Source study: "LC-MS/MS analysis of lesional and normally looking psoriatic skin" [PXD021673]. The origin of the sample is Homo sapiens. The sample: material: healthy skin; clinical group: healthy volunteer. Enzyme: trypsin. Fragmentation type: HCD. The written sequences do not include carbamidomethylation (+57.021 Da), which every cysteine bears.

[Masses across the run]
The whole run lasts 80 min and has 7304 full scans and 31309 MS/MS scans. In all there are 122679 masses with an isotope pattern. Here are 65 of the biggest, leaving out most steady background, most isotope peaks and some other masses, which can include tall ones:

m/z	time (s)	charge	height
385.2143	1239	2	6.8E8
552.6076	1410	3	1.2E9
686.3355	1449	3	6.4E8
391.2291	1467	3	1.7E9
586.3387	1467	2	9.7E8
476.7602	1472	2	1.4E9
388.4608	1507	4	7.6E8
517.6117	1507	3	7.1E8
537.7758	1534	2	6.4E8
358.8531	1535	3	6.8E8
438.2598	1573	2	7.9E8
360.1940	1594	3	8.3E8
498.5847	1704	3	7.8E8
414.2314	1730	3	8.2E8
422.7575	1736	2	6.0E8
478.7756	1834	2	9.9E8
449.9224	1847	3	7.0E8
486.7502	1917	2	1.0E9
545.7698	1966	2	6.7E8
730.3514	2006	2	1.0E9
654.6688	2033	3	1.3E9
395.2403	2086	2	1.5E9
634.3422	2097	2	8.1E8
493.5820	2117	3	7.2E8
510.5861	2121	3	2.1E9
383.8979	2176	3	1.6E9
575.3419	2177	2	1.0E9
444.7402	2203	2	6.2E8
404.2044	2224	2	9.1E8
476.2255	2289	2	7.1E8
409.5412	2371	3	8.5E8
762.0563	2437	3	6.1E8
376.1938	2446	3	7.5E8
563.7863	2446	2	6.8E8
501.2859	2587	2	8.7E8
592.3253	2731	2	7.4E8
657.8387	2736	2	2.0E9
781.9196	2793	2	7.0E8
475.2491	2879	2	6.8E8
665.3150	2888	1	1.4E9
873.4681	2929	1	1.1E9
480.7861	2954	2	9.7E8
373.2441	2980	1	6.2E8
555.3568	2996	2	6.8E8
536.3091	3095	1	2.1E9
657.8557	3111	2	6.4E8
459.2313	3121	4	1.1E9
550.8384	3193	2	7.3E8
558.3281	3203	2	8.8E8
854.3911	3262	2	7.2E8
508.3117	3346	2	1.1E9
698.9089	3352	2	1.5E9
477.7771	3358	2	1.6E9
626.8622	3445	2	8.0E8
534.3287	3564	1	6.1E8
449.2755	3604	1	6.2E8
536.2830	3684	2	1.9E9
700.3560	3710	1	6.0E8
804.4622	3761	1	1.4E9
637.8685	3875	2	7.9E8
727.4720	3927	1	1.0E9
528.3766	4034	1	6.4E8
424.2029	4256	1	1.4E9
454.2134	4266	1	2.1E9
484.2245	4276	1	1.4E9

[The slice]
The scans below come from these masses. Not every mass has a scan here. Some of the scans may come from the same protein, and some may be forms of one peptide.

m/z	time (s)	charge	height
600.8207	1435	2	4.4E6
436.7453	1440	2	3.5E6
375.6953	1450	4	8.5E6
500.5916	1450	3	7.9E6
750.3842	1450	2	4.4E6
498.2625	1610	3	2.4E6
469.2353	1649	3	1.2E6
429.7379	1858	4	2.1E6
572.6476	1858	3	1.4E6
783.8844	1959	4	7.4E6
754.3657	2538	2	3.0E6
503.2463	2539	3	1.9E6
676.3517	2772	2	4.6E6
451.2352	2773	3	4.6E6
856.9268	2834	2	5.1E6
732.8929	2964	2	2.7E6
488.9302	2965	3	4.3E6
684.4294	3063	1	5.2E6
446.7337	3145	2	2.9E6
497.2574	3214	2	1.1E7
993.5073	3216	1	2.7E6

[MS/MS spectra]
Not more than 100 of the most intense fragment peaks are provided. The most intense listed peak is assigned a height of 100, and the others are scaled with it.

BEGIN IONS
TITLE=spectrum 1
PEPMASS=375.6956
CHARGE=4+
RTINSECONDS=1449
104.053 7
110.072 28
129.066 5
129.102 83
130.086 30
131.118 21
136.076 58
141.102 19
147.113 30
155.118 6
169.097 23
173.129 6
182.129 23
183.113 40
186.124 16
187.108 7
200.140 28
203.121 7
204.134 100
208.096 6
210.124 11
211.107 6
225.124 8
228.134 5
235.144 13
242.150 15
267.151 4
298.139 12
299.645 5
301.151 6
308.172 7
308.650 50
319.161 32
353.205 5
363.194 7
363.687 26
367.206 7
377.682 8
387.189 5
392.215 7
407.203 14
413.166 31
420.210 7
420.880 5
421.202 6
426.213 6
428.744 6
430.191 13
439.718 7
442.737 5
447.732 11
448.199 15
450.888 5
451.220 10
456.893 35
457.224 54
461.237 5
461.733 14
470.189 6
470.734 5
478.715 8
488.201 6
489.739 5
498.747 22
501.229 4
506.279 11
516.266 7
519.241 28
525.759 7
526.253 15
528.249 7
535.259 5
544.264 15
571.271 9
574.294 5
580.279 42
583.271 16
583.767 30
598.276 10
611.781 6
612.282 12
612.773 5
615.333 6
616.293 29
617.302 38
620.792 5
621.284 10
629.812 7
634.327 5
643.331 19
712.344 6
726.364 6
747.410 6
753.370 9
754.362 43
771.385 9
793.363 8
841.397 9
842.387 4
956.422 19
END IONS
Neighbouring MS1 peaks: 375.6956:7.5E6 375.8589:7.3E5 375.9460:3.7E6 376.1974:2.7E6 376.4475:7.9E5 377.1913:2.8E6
Sequence: IQVYSRHPAEN[+0.9840]GK
Estimated confidence: high, 99%
Source protein: Beta-2-microglobulin (B2M, P61769)
Assigned peaks: y2 204.134, y1-H2O 129.102, immonium Y 136.076, y6^2 308.650, y10^2 580.279, y3 319.161, int PAEN[+0.9840] 413.166, y1 147.113, y1-NH3 130.086, y6 616.293, immonium H 110.072, y5 519.241, y9^2 498.747, y2-H2O 186.124, b2 242.150, y4 448.199, int YSRH 544.264, int YSR 407.203, y4-H2O 430.191, int PAE 298.139, y10-H2O^2 571.271, b2-NH3 225.124, y2-NH3 187.108, y11^3 420.210, y11^2 629.812, int PAEN[+0.9840]G 470.189, y3-H2O 301.151, b6 747.410, y9-H2O^2 489.739, y6-H2O^2 299.645, y10^3 387.189, b7^2 442.737, y5-H2O 501.229

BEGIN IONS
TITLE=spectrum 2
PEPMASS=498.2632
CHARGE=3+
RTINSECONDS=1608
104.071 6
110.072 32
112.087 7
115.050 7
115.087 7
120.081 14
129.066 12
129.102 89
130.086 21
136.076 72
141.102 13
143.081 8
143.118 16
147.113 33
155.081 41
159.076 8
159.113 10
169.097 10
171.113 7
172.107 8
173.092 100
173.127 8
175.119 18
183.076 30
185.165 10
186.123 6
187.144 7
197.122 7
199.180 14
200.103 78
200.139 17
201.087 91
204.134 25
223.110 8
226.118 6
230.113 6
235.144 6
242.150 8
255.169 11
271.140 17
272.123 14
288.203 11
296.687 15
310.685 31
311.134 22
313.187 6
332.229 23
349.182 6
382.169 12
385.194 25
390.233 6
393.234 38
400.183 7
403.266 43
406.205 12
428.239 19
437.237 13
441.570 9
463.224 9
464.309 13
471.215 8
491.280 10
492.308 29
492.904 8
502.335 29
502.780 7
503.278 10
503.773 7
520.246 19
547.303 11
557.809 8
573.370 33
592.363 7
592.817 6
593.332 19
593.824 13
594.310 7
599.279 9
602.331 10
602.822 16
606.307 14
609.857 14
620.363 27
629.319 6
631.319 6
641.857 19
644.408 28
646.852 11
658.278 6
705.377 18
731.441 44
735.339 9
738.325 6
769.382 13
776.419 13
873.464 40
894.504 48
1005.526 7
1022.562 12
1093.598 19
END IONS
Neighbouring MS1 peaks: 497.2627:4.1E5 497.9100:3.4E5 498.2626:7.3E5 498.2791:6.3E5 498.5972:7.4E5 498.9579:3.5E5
Sequence: AEAQAQYSAAVAKGK
Estimated confidence: high, 99%
Source protein: Inter-alpha-trypsin inhibitor heavy chain H4 (ITIH4, Q14624)
Assigned peaks: a2 173.092, b2 201.087, y1-H2O 129.102, int AQ 200.103, immonium Y 136.076, y9 894.504, y8 731.441, y4 403.266, y6 573.370, y1 147.113, b2-H2O 183.076, y5 502.335, y7 644.408, y2 204.134, y3 332.229, y1-NH3 130.086, y11 1093.598, int AK 200.139, int AQA 271.140, int AV-CO 143.118, y12-NH3^2 602.822, b3 272.123, b4-H2O 382.169, y10 1022.562, y13^2 646.852, y11^2 547.303, y12-H2O^2 602.331, b6 599.279, int AA 143.081, b5 471.215, int AQ-CO 172.107, int AAV 242.150, int SA 159.076, y10-NH3 1005.526, int AV 171.113, int AA-CO 115.087, b4 400.183, y10-H2O^2 502.780, int AAVA 313.187, y2-H2O 186.123, int SAA 230.113

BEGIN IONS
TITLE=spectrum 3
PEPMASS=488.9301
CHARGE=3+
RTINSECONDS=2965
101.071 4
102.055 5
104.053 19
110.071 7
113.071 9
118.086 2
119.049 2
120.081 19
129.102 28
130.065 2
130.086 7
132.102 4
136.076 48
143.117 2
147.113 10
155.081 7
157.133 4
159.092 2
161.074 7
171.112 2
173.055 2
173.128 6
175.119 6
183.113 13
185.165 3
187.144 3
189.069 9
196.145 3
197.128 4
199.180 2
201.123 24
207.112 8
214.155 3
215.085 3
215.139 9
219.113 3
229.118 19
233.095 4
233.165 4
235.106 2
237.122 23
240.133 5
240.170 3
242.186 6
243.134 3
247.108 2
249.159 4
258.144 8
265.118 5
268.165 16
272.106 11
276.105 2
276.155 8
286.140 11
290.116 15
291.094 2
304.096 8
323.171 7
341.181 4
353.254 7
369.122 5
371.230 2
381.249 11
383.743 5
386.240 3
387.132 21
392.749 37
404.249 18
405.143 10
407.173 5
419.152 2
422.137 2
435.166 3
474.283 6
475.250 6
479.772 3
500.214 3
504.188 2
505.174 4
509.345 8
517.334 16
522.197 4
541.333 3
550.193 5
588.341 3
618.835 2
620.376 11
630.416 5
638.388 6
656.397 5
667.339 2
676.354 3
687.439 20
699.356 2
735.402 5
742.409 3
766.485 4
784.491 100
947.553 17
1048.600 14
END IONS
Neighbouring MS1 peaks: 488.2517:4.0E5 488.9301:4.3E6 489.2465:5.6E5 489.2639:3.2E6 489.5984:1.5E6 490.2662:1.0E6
Sequence: IDGMTYPGIIKEK
Estimated confidence: high, 99%
Source protein: Inter-alpha-trypsin inhibitor heavy chain H4 (ITIH4, Q14624)
Assigned peaks: y7 784.491, immonium Y 136.076, y7^2 392.749, y1-H2O 129.102, a2 201.123, int TY-CO 237.122, y6 687.439, b2 229.118, immonium M 104.053, y3 404.249, y8 947.553, y4 517.334, int PGI 268.165, int GMT 290.116, y9 1048.600, int GMT-H2O 272.106, b3 286.140, int PGII 381.249, int DGMT 405.143, y1 147.113, int GM 189.069, int DGM 304.096, y2 276.155, a3 258.144, int PGIIK 509.345, int PG 155.081, int GM-CO 161.074, y1-NH3 130.086, int IK 242.186, int PGIIKE 638.388, y8^2 474.283, int TY 265.118, immonium E 102.055, y5 630.416, y7-H2O^2 383.743, y7-H2O 766.485, int MT 233.095, y3-H2O 386.240, int MT-H2O 215.085, y12^2 676.354, b5-H2O 500.214, int TY-H2O 247.108, int GI-CO 143.117, y12-H2O^2 667.339, y11^2 618.835, int IKE 371.230, int DG 173.055, int GI 171.112

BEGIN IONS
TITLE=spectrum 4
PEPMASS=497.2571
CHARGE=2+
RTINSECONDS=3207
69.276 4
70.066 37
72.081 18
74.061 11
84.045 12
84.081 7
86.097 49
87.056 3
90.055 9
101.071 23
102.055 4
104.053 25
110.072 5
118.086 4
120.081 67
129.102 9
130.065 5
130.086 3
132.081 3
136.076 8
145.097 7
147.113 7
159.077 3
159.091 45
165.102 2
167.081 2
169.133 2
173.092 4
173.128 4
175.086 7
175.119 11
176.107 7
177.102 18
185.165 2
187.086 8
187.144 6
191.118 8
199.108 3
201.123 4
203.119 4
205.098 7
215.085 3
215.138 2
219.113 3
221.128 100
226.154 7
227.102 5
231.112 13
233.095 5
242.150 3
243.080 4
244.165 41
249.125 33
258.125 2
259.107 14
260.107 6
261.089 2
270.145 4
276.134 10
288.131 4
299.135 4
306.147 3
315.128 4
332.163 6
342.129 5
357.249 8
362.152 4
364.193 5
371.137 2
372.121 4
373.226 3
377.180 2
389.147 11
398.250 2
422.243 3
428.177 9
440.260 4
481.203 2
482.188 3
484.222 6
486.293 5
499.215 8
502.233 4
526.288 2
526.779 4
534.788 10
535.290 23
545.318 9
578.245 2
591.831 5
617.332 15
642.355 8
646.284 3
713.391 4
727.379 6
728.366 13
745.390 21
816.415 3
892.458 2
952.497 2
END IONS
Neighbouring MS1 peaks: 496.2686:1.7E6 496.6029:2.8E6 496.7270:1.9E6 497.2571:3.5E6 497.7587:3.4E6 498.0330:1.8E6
Sequence: TFQMELPK
Estimated confidence: high, 99%
Source protein: Inter-alpha-trypsin inhibitor heavy chain H4 (ITIH4, Q14624)
Assigned peaks: a2 221.128, immonium F 120.081, immonium L/I 86.097, y2 244.165, immonium P 70.066, b2 249.125, immonium M 104.053, immonium Q 101.071, y6 745.390, y5 617.332, y6-NH3 728.366, b2-H2O 231.112, immonium E-H2O 84.045, int QME 389.147, a1 74.061, int FQ 276.134, y1-H2O 129.102, y3 357.249, immonium K-NH3 84.081, y1 147.113, y2-H2O 226.154, int QM 260.107, y6-H2O 727.379, y6-H2O^2 364.193, int ME-CO 233.095, y4 486.293, immonium E 102.055, int QMEL 502.233, int ME-H2O 243.080, y1-NH3 130.086, int QME-H2O 371.137, y7 892.458, int ME 261.089, b3 377.180

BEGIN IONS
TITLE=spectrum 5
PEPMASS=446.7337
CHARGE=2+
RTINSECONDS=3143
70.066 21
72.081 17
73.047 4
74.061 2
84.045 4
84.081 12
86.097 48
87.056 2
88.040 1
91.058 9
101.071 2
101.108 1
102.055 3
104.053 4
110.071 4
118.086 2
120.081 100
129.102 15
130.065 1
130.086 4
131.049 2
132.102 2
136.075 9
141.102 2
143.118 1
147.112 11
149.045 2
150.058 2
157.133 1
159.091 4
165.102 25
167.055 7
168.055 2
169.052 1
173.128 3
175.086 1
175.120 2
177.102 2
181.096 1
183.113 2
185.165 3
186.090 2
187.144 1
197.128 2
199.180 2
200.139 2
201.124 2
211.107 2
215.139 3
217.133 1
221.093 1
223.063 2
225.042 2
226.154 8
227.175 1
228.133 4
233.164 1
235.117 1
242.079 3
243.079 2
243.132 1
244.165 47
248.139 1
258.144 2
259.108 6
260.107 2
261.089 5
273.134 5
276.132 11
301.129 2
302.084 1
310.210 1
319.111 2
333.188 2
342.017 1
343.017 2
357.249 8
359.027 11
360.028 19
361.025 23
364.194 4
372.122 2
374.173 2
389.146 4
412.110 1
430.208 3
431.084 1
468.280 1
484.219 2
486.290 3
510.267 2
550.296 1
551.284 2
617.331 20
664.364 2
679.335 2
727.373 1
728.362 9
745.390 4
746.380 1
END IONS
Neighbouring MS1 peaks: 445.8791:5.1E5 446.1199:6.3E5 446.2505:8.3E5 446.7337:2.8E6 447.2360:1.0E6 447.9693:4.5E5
Compared with scan 4, this peptide measures about 101.05 Da lighter. Recurring here: scan 4's y1, y2, y3, y4, y5 and y6. Shifted by that mass: that scan's b3 to 276.132 (b2 here).
Sequence: FQMELPK
Estimated confidence: high, 99%
Source protein: Inter-alpha-trypsin inhibitor heavy chain H4 (ITIH4, Q14624)
Assigned peaks: immonium F 120.081, immonium L/I 86.097, y2 244.165, immonium P 70.066, y5 617.331, y1-H2O 129.102, immonium K-NH3 84.081, b2 276.132, y1 147.112, y6-NH3 728.362, y3 357.249, y2-H2O 226.154, b2-NH3 259.108, int ME 261.089, y1-NH3 130.086, y6 745.390, y6-H2O^2 364.194, immonium M 104.053, immonium E-H2O 84.045, int QME 389.146, y4 486.290, int EL-CO 215.139, immonium E 102.055, immonium Q 101.071, int ME-H2O 243.079, int MEL 374.173, int QM 260.107, int EL 243.132, y4-H2O 468.280, immonium K 101.108, y6-H2O 727.373, a2 248.139

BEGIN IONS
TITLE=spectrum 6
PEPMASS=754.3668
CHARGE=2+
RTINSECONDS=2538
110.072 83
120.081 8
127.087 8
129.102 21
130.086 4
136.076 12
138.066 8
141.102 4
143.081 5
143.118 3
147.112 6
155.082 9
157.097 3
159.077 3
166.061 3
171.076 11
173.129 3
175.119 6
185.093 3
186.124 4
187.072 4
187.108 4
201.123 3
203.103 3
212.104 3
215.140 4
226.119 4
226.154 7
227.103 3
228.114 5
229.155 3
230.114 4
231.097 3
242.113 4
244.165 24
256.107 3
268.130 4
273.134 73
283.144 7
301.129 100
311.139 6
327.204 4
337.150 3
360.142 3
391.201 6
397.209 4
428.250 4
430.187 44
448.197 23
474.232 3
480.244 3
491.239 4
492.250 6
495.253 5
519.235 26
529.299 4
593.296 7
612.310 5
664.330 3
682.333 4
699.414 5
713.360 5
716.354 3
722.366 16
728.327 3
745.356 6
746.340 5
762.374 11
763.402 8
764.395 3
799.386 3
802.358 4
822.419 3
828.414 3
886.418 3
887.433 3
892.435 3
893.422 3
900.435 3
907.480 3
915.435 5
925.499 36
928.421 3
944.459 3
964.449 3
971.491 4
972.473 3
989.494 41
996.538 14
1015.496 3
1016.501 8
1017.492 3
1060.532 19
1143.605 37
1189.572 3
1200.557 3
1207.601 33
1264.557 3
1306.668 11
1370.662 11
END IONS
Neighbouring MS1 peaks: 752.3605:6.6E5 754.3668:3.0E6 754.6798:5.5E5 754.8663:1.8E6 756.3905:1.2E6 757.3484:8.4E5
Sequence: HYFAPEGLTTM[+15.9949]PK
Estimated confidence: high, 99%
Source protein: Inter-alpha-trypsin inhibitor heavy chain H4 (ITIH4, Q14624)
Assigned peaks: b2 301.129, immonium H 110.072, a2 273.134, b3-H2O 430.187, y9 989.494, y11-CH4SO 1143.605, y9-CH4SO 925.499, y11 1207.601, b4 519.235, y2 244.165, b3 448.197, y1-H2O 129.102, y10 1060.532, precursor-CH4SO^2 722.366, y10-CH4SO 996.538, immonium Y 136.076, y12-CH4SO 1306.668, y12 1370.662, immonium F 120.081, y7 763.402, y2-H2O 226.154, int YF-CO 283.144, y5 593.296, y3 391.201, y1 147.112, int YF 311.139, precursor-H2O^2 745.356, y4 492.250, y9^2 495.253, b8 915.435, y1-NH3 130.086, int LT 215.140, y4-CH4SO 428.250, a4 491.239, b7 802.358, y5-CH4SO 529.299, y9-H2O 971.491, y3-CH4SO 327.204, int PEGL 397.209, int EG 187.072, b11 1264.557, y8 892.435, int PE 227.103, y9-NH3 972.473, int TT 203.103, int TT-H2O 185.093, int EG-CO 159.077

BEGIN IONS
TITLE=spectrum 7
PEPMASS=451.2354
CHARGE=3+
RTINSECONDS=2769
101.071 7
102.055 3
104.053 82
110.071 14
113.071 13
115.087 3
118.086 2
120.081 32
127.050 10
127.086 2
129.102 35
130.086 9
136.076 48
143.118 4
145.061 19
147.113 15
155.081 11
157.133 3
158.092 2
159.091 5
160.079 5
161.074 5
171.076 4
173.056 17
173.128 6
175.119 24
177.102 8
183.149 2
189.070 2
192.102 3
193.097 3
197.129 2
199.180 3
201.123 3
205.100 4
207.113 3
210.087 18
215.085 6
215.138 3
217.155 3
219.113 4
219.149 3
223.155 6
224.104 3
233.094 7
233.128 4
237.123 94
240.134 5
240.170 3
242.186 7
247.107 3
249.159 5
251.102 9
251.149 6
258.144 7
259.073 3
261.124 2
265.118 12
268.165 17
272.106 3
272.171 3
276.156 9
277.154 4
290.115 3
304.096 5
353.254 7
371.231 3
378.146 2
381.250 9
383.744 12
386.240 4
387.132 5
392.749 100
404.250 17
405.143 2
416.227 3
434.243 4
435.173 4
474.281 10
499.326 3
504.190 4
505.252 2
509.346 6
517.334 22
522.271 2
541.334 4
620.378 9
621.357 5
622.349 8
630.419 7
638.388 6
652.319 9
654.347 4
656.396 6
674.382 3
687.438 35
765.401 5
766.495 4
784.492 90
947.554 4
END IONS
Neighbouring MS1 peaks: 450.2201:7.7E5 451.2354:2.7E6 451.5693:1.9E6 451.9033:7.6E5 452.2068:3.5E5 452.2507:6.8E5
Against scan 3, this peptide measures about 113.08 Da lighter. The peaks in common include that scan's y3, y4, y5, y6, y7, y7^2, y8 and y8^2. Moved by the same mass: that scan's b3 to 173.056 (b2 here).
Sequence: DGMTYPGIIKEK
Estimated confidence: high, 99%
Source protein: Inter-alpha-trypsin inhibitor heavy chain H4 (ITIH4, Q14624)
Assigned peaks: y7^2 392.749, int TY-CO 237.123, y7 784.492, immonium M 104.053, immonium Y 136.076, y6 687.438, y1-H2O 129.102, y4 517.334, a2 145.061, int PGI 268.165, y3 404.250, b2 173.056, y1 147.113, y7-H2O^2 383.744, int TY 265.118, int PG 155.081, y8^2 474.281, int PGII 381.250, y1-NH3 130.086, y2 276.156, int IK 242.186, y2-H2O 258.144, int MT 233.094, y5 630.419, int MT-H2O 215.085, int PGIIKE 638.388, int PGIIK 509.346, int GM-CO 161.074, b3 304.096, b4-H2O 387.132, y8 947.554, int MT-CO 205.100, int YP-CO 233.128, y3-H2O 386.240, int TY-H2O 247.107, immonium E 102.055, y4-H2O 499.326, int IKE 371.231, int GMT-H2O 272.106, int GMT 290.115, b4 405.143, int GM 189.070, int YP 261.124, int PG-CO 127.086

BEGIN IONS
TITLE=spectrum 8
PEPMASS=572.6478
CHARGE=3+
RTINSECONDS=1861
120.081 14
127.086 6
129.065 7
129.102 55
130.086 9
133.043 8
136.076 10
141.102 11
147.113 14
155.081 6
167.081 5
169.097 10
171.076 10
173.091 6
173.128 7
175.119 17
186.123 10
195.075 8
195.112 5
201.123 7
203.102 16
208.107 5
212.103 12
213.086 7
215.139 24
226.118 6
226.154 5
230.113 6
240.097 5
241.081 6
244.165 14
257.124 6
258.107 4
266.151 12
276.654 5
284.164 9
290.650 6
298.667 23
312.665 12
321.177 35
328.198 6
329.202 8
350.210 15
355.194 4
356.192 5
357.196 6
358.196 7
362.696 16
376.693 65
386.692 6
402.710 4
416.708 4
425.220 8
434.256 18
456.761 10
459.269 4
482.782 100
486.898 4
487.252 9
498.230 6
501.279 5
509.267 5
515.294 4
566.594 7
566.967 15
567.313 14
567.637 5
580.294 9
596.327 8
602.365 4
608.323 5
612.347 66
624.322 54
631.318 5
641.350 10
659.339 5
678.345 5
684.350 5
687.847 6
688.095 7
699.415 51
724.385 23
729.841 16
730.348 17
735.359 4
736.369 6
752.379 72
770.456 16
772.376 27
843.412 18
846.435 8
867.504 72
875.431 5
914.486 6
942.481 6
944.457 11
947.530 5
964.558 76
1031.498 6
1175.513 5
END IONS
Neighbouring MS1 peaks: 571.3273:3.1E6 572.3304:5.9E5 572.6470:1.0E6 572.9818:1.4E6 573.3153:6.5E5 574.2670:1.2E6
Sequence: TRQTHQPPAPNSLIR
Estimated confidence: fairly high, 95%
Source protein: Complement C1q subcomponent subunit C (C1QC, P02747)
Assigned peaks: y9^2 482.782, y9 964.558, y8 867.504, b6 752.379, b6^2 376.693, b5 624.322, y6 699.415, a6 724.385, y8^2 434.256, y1 175.119, y7 770.456, y6^2 350.210, precursor-NH3^3 566.967, b5^2 312.665, int PN 212.103, int PPA 266.151, int PA-CO 141.102, int PA 169.097, b7^2 425.220, a5 596.327, int SL 201.123, int SL-CO 173.128, int QP 226.118, int QT 230.113, y9-NH3 947.530, b9^2 509.267, int PP 195.112, y5 602.365, b7-NH3^2 416.708, b6-NH3 735.359

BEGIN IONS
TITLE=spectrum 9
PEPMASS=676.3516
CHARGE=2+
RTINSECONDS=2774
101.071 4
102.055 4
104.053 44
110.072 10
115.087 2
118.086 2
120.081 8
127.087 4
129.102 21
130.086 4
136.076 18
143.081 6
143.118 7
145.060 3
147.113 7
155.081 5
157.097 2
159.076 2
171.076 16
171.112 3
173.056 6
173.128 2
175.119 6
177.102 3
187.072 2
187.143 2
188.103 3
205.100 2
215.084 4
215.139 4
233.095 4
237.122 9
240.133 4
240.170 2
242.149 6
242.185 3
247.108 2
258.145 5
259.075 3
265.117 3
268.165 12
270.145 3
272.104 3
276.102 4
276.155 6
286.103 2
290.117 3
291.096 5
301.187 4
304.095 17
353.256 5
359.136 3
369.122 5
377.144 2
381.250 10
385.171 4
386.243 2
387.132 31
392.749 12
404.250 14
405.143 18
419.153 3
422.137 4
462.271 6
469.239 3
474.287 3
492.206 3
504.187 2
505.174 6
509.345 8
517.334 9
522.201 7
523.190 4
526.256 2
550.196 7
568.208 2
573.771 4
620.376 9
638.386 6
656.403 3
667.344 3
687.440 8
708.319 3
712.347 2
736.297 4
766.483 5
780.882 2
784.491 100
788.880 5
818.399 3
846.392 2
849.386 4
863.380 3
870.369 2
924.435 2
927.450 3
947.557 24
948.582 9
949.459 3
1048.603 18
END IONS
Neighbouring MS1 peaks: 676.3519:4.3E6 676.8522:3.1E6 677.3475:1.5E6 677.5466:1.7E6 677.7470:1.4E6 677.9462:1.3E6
The same neutral mass as scan 7, at another charge and at about the same time. Shared peaks include that scan's y1, y2, y3, y4, y6, y7, y7^2 and y8.
Sequence: DGMTYPGIIKEK
Estimated confidence: high, 99%
Source protein: Inter-alpha-trypsin inhibitor heavy chain H4 (ITIH4, Q14624)
Assigned peaks: y7 784.491, immonium M 104.053, b4-H2O 387.132, y8 947.557, y1-H2O 129.102, y9 1048.603, b4 405.143, immonium Y 136.076, b3 304.095, y3 404.250, y7^2 392.749, int PGI 268.165, int PGII 381.250, y4 517.334, int TY-CO 237.122, y6 687.440, int PGIIK 509.345, y1 147.113, int GI-CO 143.118, b5-H2O 550.196, y2 276.155, int PGIIKE 638.386, b2 173.056, int PG 155.081, y7-H2O 766.483, y2-H2O 258.145, int MT 233.095, y1-NH3 130.086, int MT-H2O 215.084, immonium E 102.055, int PG-CO 127.087, a3 276.102, int GMT 290.117, int IK 242.185, a2 145.060, precursor-H2O^2 667.344, int GI 171.112, int GMT-H2O 272.104, int TY 265.117, int MT-CO 205.100, y3-H2O 386.243, b5 568.208, int TY-H2O 247.108

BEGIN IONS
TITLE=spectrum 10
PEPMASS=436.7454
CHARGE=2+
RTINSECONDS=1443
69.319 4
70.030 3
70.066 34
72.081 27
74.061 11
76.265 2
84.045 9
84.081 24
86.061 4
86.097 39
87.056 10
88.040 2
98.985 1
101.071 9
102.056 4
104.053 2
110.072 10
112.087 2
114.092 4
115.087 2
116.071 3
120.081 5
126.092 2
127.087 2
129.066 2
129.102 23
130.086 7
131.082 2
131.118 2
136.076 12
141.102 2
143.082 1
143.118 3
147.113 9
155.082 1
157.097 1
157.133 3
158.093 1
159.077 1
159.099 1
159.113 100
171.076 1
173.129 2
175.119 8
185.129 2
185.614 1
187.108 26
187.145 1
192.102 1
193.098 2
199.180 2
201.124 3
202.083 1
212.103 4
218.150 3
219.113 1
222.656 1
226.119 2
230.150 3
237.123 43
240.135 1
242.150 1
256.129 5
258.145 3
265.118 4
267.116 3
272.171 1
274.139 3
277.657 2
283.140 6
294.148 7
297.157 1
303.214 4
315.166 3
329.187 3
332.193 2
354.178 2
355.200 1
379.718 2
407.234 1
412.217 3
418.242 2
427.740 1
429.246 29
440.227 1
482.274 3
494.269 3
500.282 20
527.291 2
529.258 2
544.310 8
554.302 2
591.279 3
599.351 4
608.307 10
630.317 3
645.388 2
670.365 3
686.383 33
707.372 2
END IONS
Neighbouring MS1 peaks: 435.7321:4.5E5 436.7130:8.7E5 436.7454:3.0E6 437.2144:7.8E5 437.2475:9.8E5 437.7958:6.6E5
Sequence: SVSVAPNAK
Estimated confidence: high, 99%
Source protein: Inter-alpha-trypsin inhibitor heavy chain H4 (ITIH4, Q14624)
Assigned peaks: a2 159.113, immonium P 70.066, y7 686.383, y4 429.246, immonium V 72.081, b2 187.108, immonium K-NH3 84.081, y1-H2O 129.102, y5 500.282, immonium N 87.056, y1 147.113, y1-NH3 130.086, int APN 283.140, b3-H2O 256.129, y6 599.351, int PN 212.103, y3-NH3 315.166, b3 274.139, y4-NH3 412.217, y2 218.150, y2-NH3 201.124, int SVA 258.145, int APNA 354.178, y3 332.193, int SVA-H2O 240.135, b4-H2O 355.200, precursor-H2O^2 427.740

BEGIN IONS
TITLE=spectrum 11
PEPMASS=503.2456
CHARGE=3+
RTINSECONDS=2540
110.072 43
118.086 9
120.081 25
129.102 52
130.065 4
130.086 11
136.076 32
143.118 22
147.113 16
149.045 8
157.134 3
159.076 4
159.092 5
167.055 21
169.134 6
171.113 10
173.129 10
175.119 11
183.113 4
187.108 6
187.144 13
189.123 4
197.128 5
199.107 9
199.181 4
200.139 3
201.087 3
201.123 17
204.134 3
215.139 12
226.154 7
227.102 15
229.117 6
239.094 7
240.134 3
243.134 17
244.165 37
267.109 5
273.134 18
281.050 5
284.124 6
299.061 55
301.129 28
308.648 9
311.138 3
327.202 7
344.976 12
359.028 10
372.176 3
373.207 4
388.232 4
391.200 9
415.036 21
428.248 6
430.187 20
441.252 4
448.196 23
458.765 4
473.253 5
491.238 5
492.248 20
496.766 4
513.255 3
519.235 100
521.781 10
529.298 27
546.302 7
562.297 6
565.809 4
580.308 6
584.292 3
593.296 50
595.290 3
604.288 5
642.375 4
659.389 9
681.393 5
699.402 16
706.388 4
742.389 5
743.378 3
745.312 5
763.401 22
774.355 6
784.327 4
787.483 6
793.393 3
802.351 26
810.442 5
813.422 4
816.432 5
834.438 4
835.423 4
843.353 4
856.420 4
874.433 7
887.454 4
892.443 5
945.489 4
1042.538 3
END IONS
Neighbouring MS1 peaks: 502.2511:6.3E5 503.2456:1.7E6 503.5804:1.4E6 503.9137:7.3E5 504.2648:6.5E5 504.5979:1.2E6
Same neutral mass as scan 6, in a different charge state and at about the same time. Shared peaks include scan 6's b7, y1, y2, y3, y4, y5, y7 and y8.
Sequence: HYFAPEGLTTM[+15.9949]PK
Estimated confidence: high, 99%
Source protein: Inter-alpha-trypsin inhibitor heavy chain H4 (ITIH4, Q14624)
Assigned peaks: b4 519.235, y1-H2O 129.102, y5 593.296, immonium H 110.072, y2 244.165, immonium Y 136.076, b2 301.129, y5-CH4SO 529.298, b7 802.351, immonium F 120.081, b3 448.196, y7 763.401, int GL-CO 143.118, b3-H2O 430.187, y4 492.248, a2 273.134, y1 147.113, y7-CH4SO 699.402, int PE 227.102, int LT-CO 187.144, int LT 215.139, y1-NH3 130.086, int GL 171.113, y3 391.200, int PE-CO 199.107, b5^2 308.648, y3-CH4SO 327.202, y2-H2O 226.154, y8-H2O 874.433, int PEG 284.124, y4-CH4SO 428.248, a7 774.355, y8 892.443, a4 491.238, int LT-H2O 197.128, int GLTT 373.207, int YF 311.138

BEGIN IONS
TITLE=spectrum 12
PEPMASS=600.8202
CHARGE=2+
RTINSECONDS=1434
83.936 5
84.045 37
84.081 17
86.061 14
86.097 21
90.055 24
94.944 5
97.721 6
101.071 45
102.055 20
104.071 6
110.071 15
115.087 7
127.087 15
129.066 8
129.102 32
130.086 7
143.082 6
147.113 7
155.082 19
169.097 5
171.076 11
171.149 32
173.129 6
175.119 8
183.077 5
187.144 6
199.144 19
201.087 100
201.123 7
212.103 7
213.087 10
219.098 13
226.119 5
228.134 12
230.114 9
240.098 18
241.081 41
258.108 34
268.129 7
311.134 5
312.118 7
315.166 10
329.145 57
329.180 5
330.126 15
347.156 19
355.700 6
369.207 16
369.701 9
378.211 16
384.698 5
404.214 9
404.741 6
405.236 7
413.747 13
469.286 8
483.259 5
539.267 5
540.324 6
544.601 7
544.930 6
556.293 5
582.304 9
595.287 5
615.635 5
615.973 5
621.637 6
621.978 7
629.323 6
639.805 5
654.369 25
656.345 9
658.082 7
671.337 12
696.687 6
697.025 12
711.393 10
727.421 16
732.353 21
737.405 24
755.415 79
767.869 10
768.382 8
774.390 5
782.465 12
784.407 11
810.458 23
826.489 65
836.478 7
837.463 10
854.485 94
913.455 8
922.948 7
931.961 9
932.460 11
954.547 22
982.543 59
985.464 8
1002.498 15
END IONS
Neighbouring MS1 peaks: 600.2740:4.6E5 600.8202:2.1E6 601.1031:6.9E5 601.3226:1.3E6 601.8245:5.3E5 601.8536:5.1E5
Sequence: VVNRANTVQEA
Estimated confidence: high, 99%
Source protein: Inter-alpha-trypsin inhibitor heavy chain H4 (ITIH4, Q14624)
Assigned peaks: y2-H2O 201.087, b8 854.485, b7 755.415, a8 826.489, b9 982.543, y3-H2O 329.145, immonium Q 101.071, immonium E-H2O 84.045, int QE 258.108, a2 171.149, b6 654.369, y1 90.055, b7-H2O 737.405, a9 954.547, y7 732.353, immonium E 102.055, y3 347.156, b2 199.144, int QE-H2O 240.098, b7^2 378.211, a7 727.421, b7-H2O^2 369.207, y3-NH3 330.126, y9 1002.498, y2 219.098, int VQ 228.134, int NTV 315.166, b8-NH3 837.463, b7-NH3^2 369.701, int QE-CO 230.114, b4 469.286, y9-NH3 985.464, b8-H2O 836.478, int TV 201.123, int TV-CO 173.129, b5 540.324, b10^2 556.293, int TVQ 329.180, b9-NH3^2 483.259

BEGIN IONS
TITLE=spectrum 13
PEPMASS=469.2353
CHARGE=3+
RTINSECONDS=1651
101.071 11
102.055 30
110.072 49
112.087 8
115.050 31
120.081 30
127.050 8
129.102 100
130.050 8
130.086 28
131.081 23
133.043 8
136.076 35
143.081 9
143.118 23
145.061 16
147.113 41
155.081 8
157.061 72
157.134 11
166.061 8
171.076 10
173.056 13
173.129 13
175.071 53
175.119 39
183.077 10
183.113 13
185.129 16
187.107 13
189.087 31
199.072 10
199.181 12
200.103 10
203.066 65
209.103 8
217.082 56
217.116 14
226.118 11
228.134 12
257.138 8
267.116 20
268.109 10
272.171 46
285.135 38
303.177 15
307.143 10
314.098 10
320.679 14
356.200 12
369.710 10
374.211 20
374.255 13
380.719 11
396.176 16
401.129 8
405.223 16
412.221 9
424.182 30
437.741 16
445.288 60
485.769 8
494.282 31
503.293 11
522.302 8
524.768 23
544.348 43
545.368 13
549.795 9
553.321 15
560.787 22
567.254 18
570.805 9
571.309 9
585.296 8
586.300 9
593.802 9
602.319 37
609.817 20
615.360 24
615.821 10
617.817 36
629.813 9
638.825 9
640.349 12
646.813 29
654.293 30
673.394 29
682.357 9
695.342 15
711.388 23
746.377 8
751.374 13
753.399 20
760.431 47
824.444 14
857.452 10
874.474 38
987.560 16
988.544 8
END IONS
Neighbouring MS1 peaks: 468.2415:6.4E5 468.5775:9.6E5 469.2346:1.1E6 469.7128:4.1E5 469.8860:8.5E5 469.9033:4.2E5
Sequence: SDSELNSEVAARK
Estimated confidence: high, 99%
Source protein: Plasma membrane ascorbate-dependent reductase CYBRD1 (CYBRD1, Q53TN4)
Assigned peaks: y1-H2O 129.102, b2 203.066, y4 445.288, a2 175.071, y7 760.431, y1 147.113, y8 874.474, y11^2 602.319, y9^2 494.282, immonium E 102.055, y6 673.394, y1-NH3 130.086, y8^2 437.741, y9 987.560, y3 374.255, y7^2 380.719, y8-NH3 857.452, y10-H2O^2 549.795, y11-NH3^2 593.802, y9-NH3^2 485.769, immonium R-NH3 112.087, b4-H2O 401.129

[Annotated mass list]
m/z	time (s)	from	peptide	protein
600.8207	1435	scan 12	VVNRANTVQEA	ITIH4
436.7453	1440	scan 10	SVSVAPNAK	ITIH4
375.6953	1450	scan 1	IQVYSRHPAEN[+0.9840]GK	B2M
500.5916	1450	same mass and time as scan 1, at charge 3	IQVYSRHPAEN[+0.9840]GK	B2M
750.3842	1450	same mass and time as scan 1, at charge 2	IQVYSRHPAEN[+0.9840]GK	B2M
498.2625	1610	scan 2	AEAQAQYSAAVAKGK	ITIH4
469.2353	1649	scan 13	SDSELNSEVAARK	CYBRD1
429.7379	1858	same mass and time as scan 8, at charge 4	TRQTHQPPAPNSLIR	C1QC
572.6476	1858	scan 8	TRQTHQPPAPNSLIR	C1QC
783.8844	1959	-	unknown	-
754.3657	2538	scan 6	HYFAPEGLTTM[+15.9949]PK	ITIH4
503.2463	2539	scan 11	HYFAPEGLTTM[+15.9949]PK	ITIH4
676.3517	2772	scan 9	DGMTYPGIIKEK	ITIH4
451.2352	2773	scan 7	DGMTYPGIIKEK	ITIH4
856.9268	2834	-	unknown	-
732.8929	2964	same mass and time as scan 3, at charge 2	IDGMTYPGIIKEK	ITIH4
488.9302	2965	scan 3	IDGMTYPGIIKEK	ITIH4
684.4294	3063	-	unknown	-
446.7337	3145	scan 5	FQMELPK	ITIH4
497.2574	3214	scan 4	TFQMELPK	ITIH4
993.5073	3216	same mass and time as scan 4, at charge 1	TFQMELPK	ITIH4

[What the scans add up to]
- Scans 2, 3, 4, 5, 6, 7, 9, 10, 11 and 12: 8 peptides of Inter-alpha-trypsin inhibitor heavy chain H4 (ITIH4, Q14624). These scans cover residues 57-75, 86-113, 131-139 and 261-273 of its 930 residues.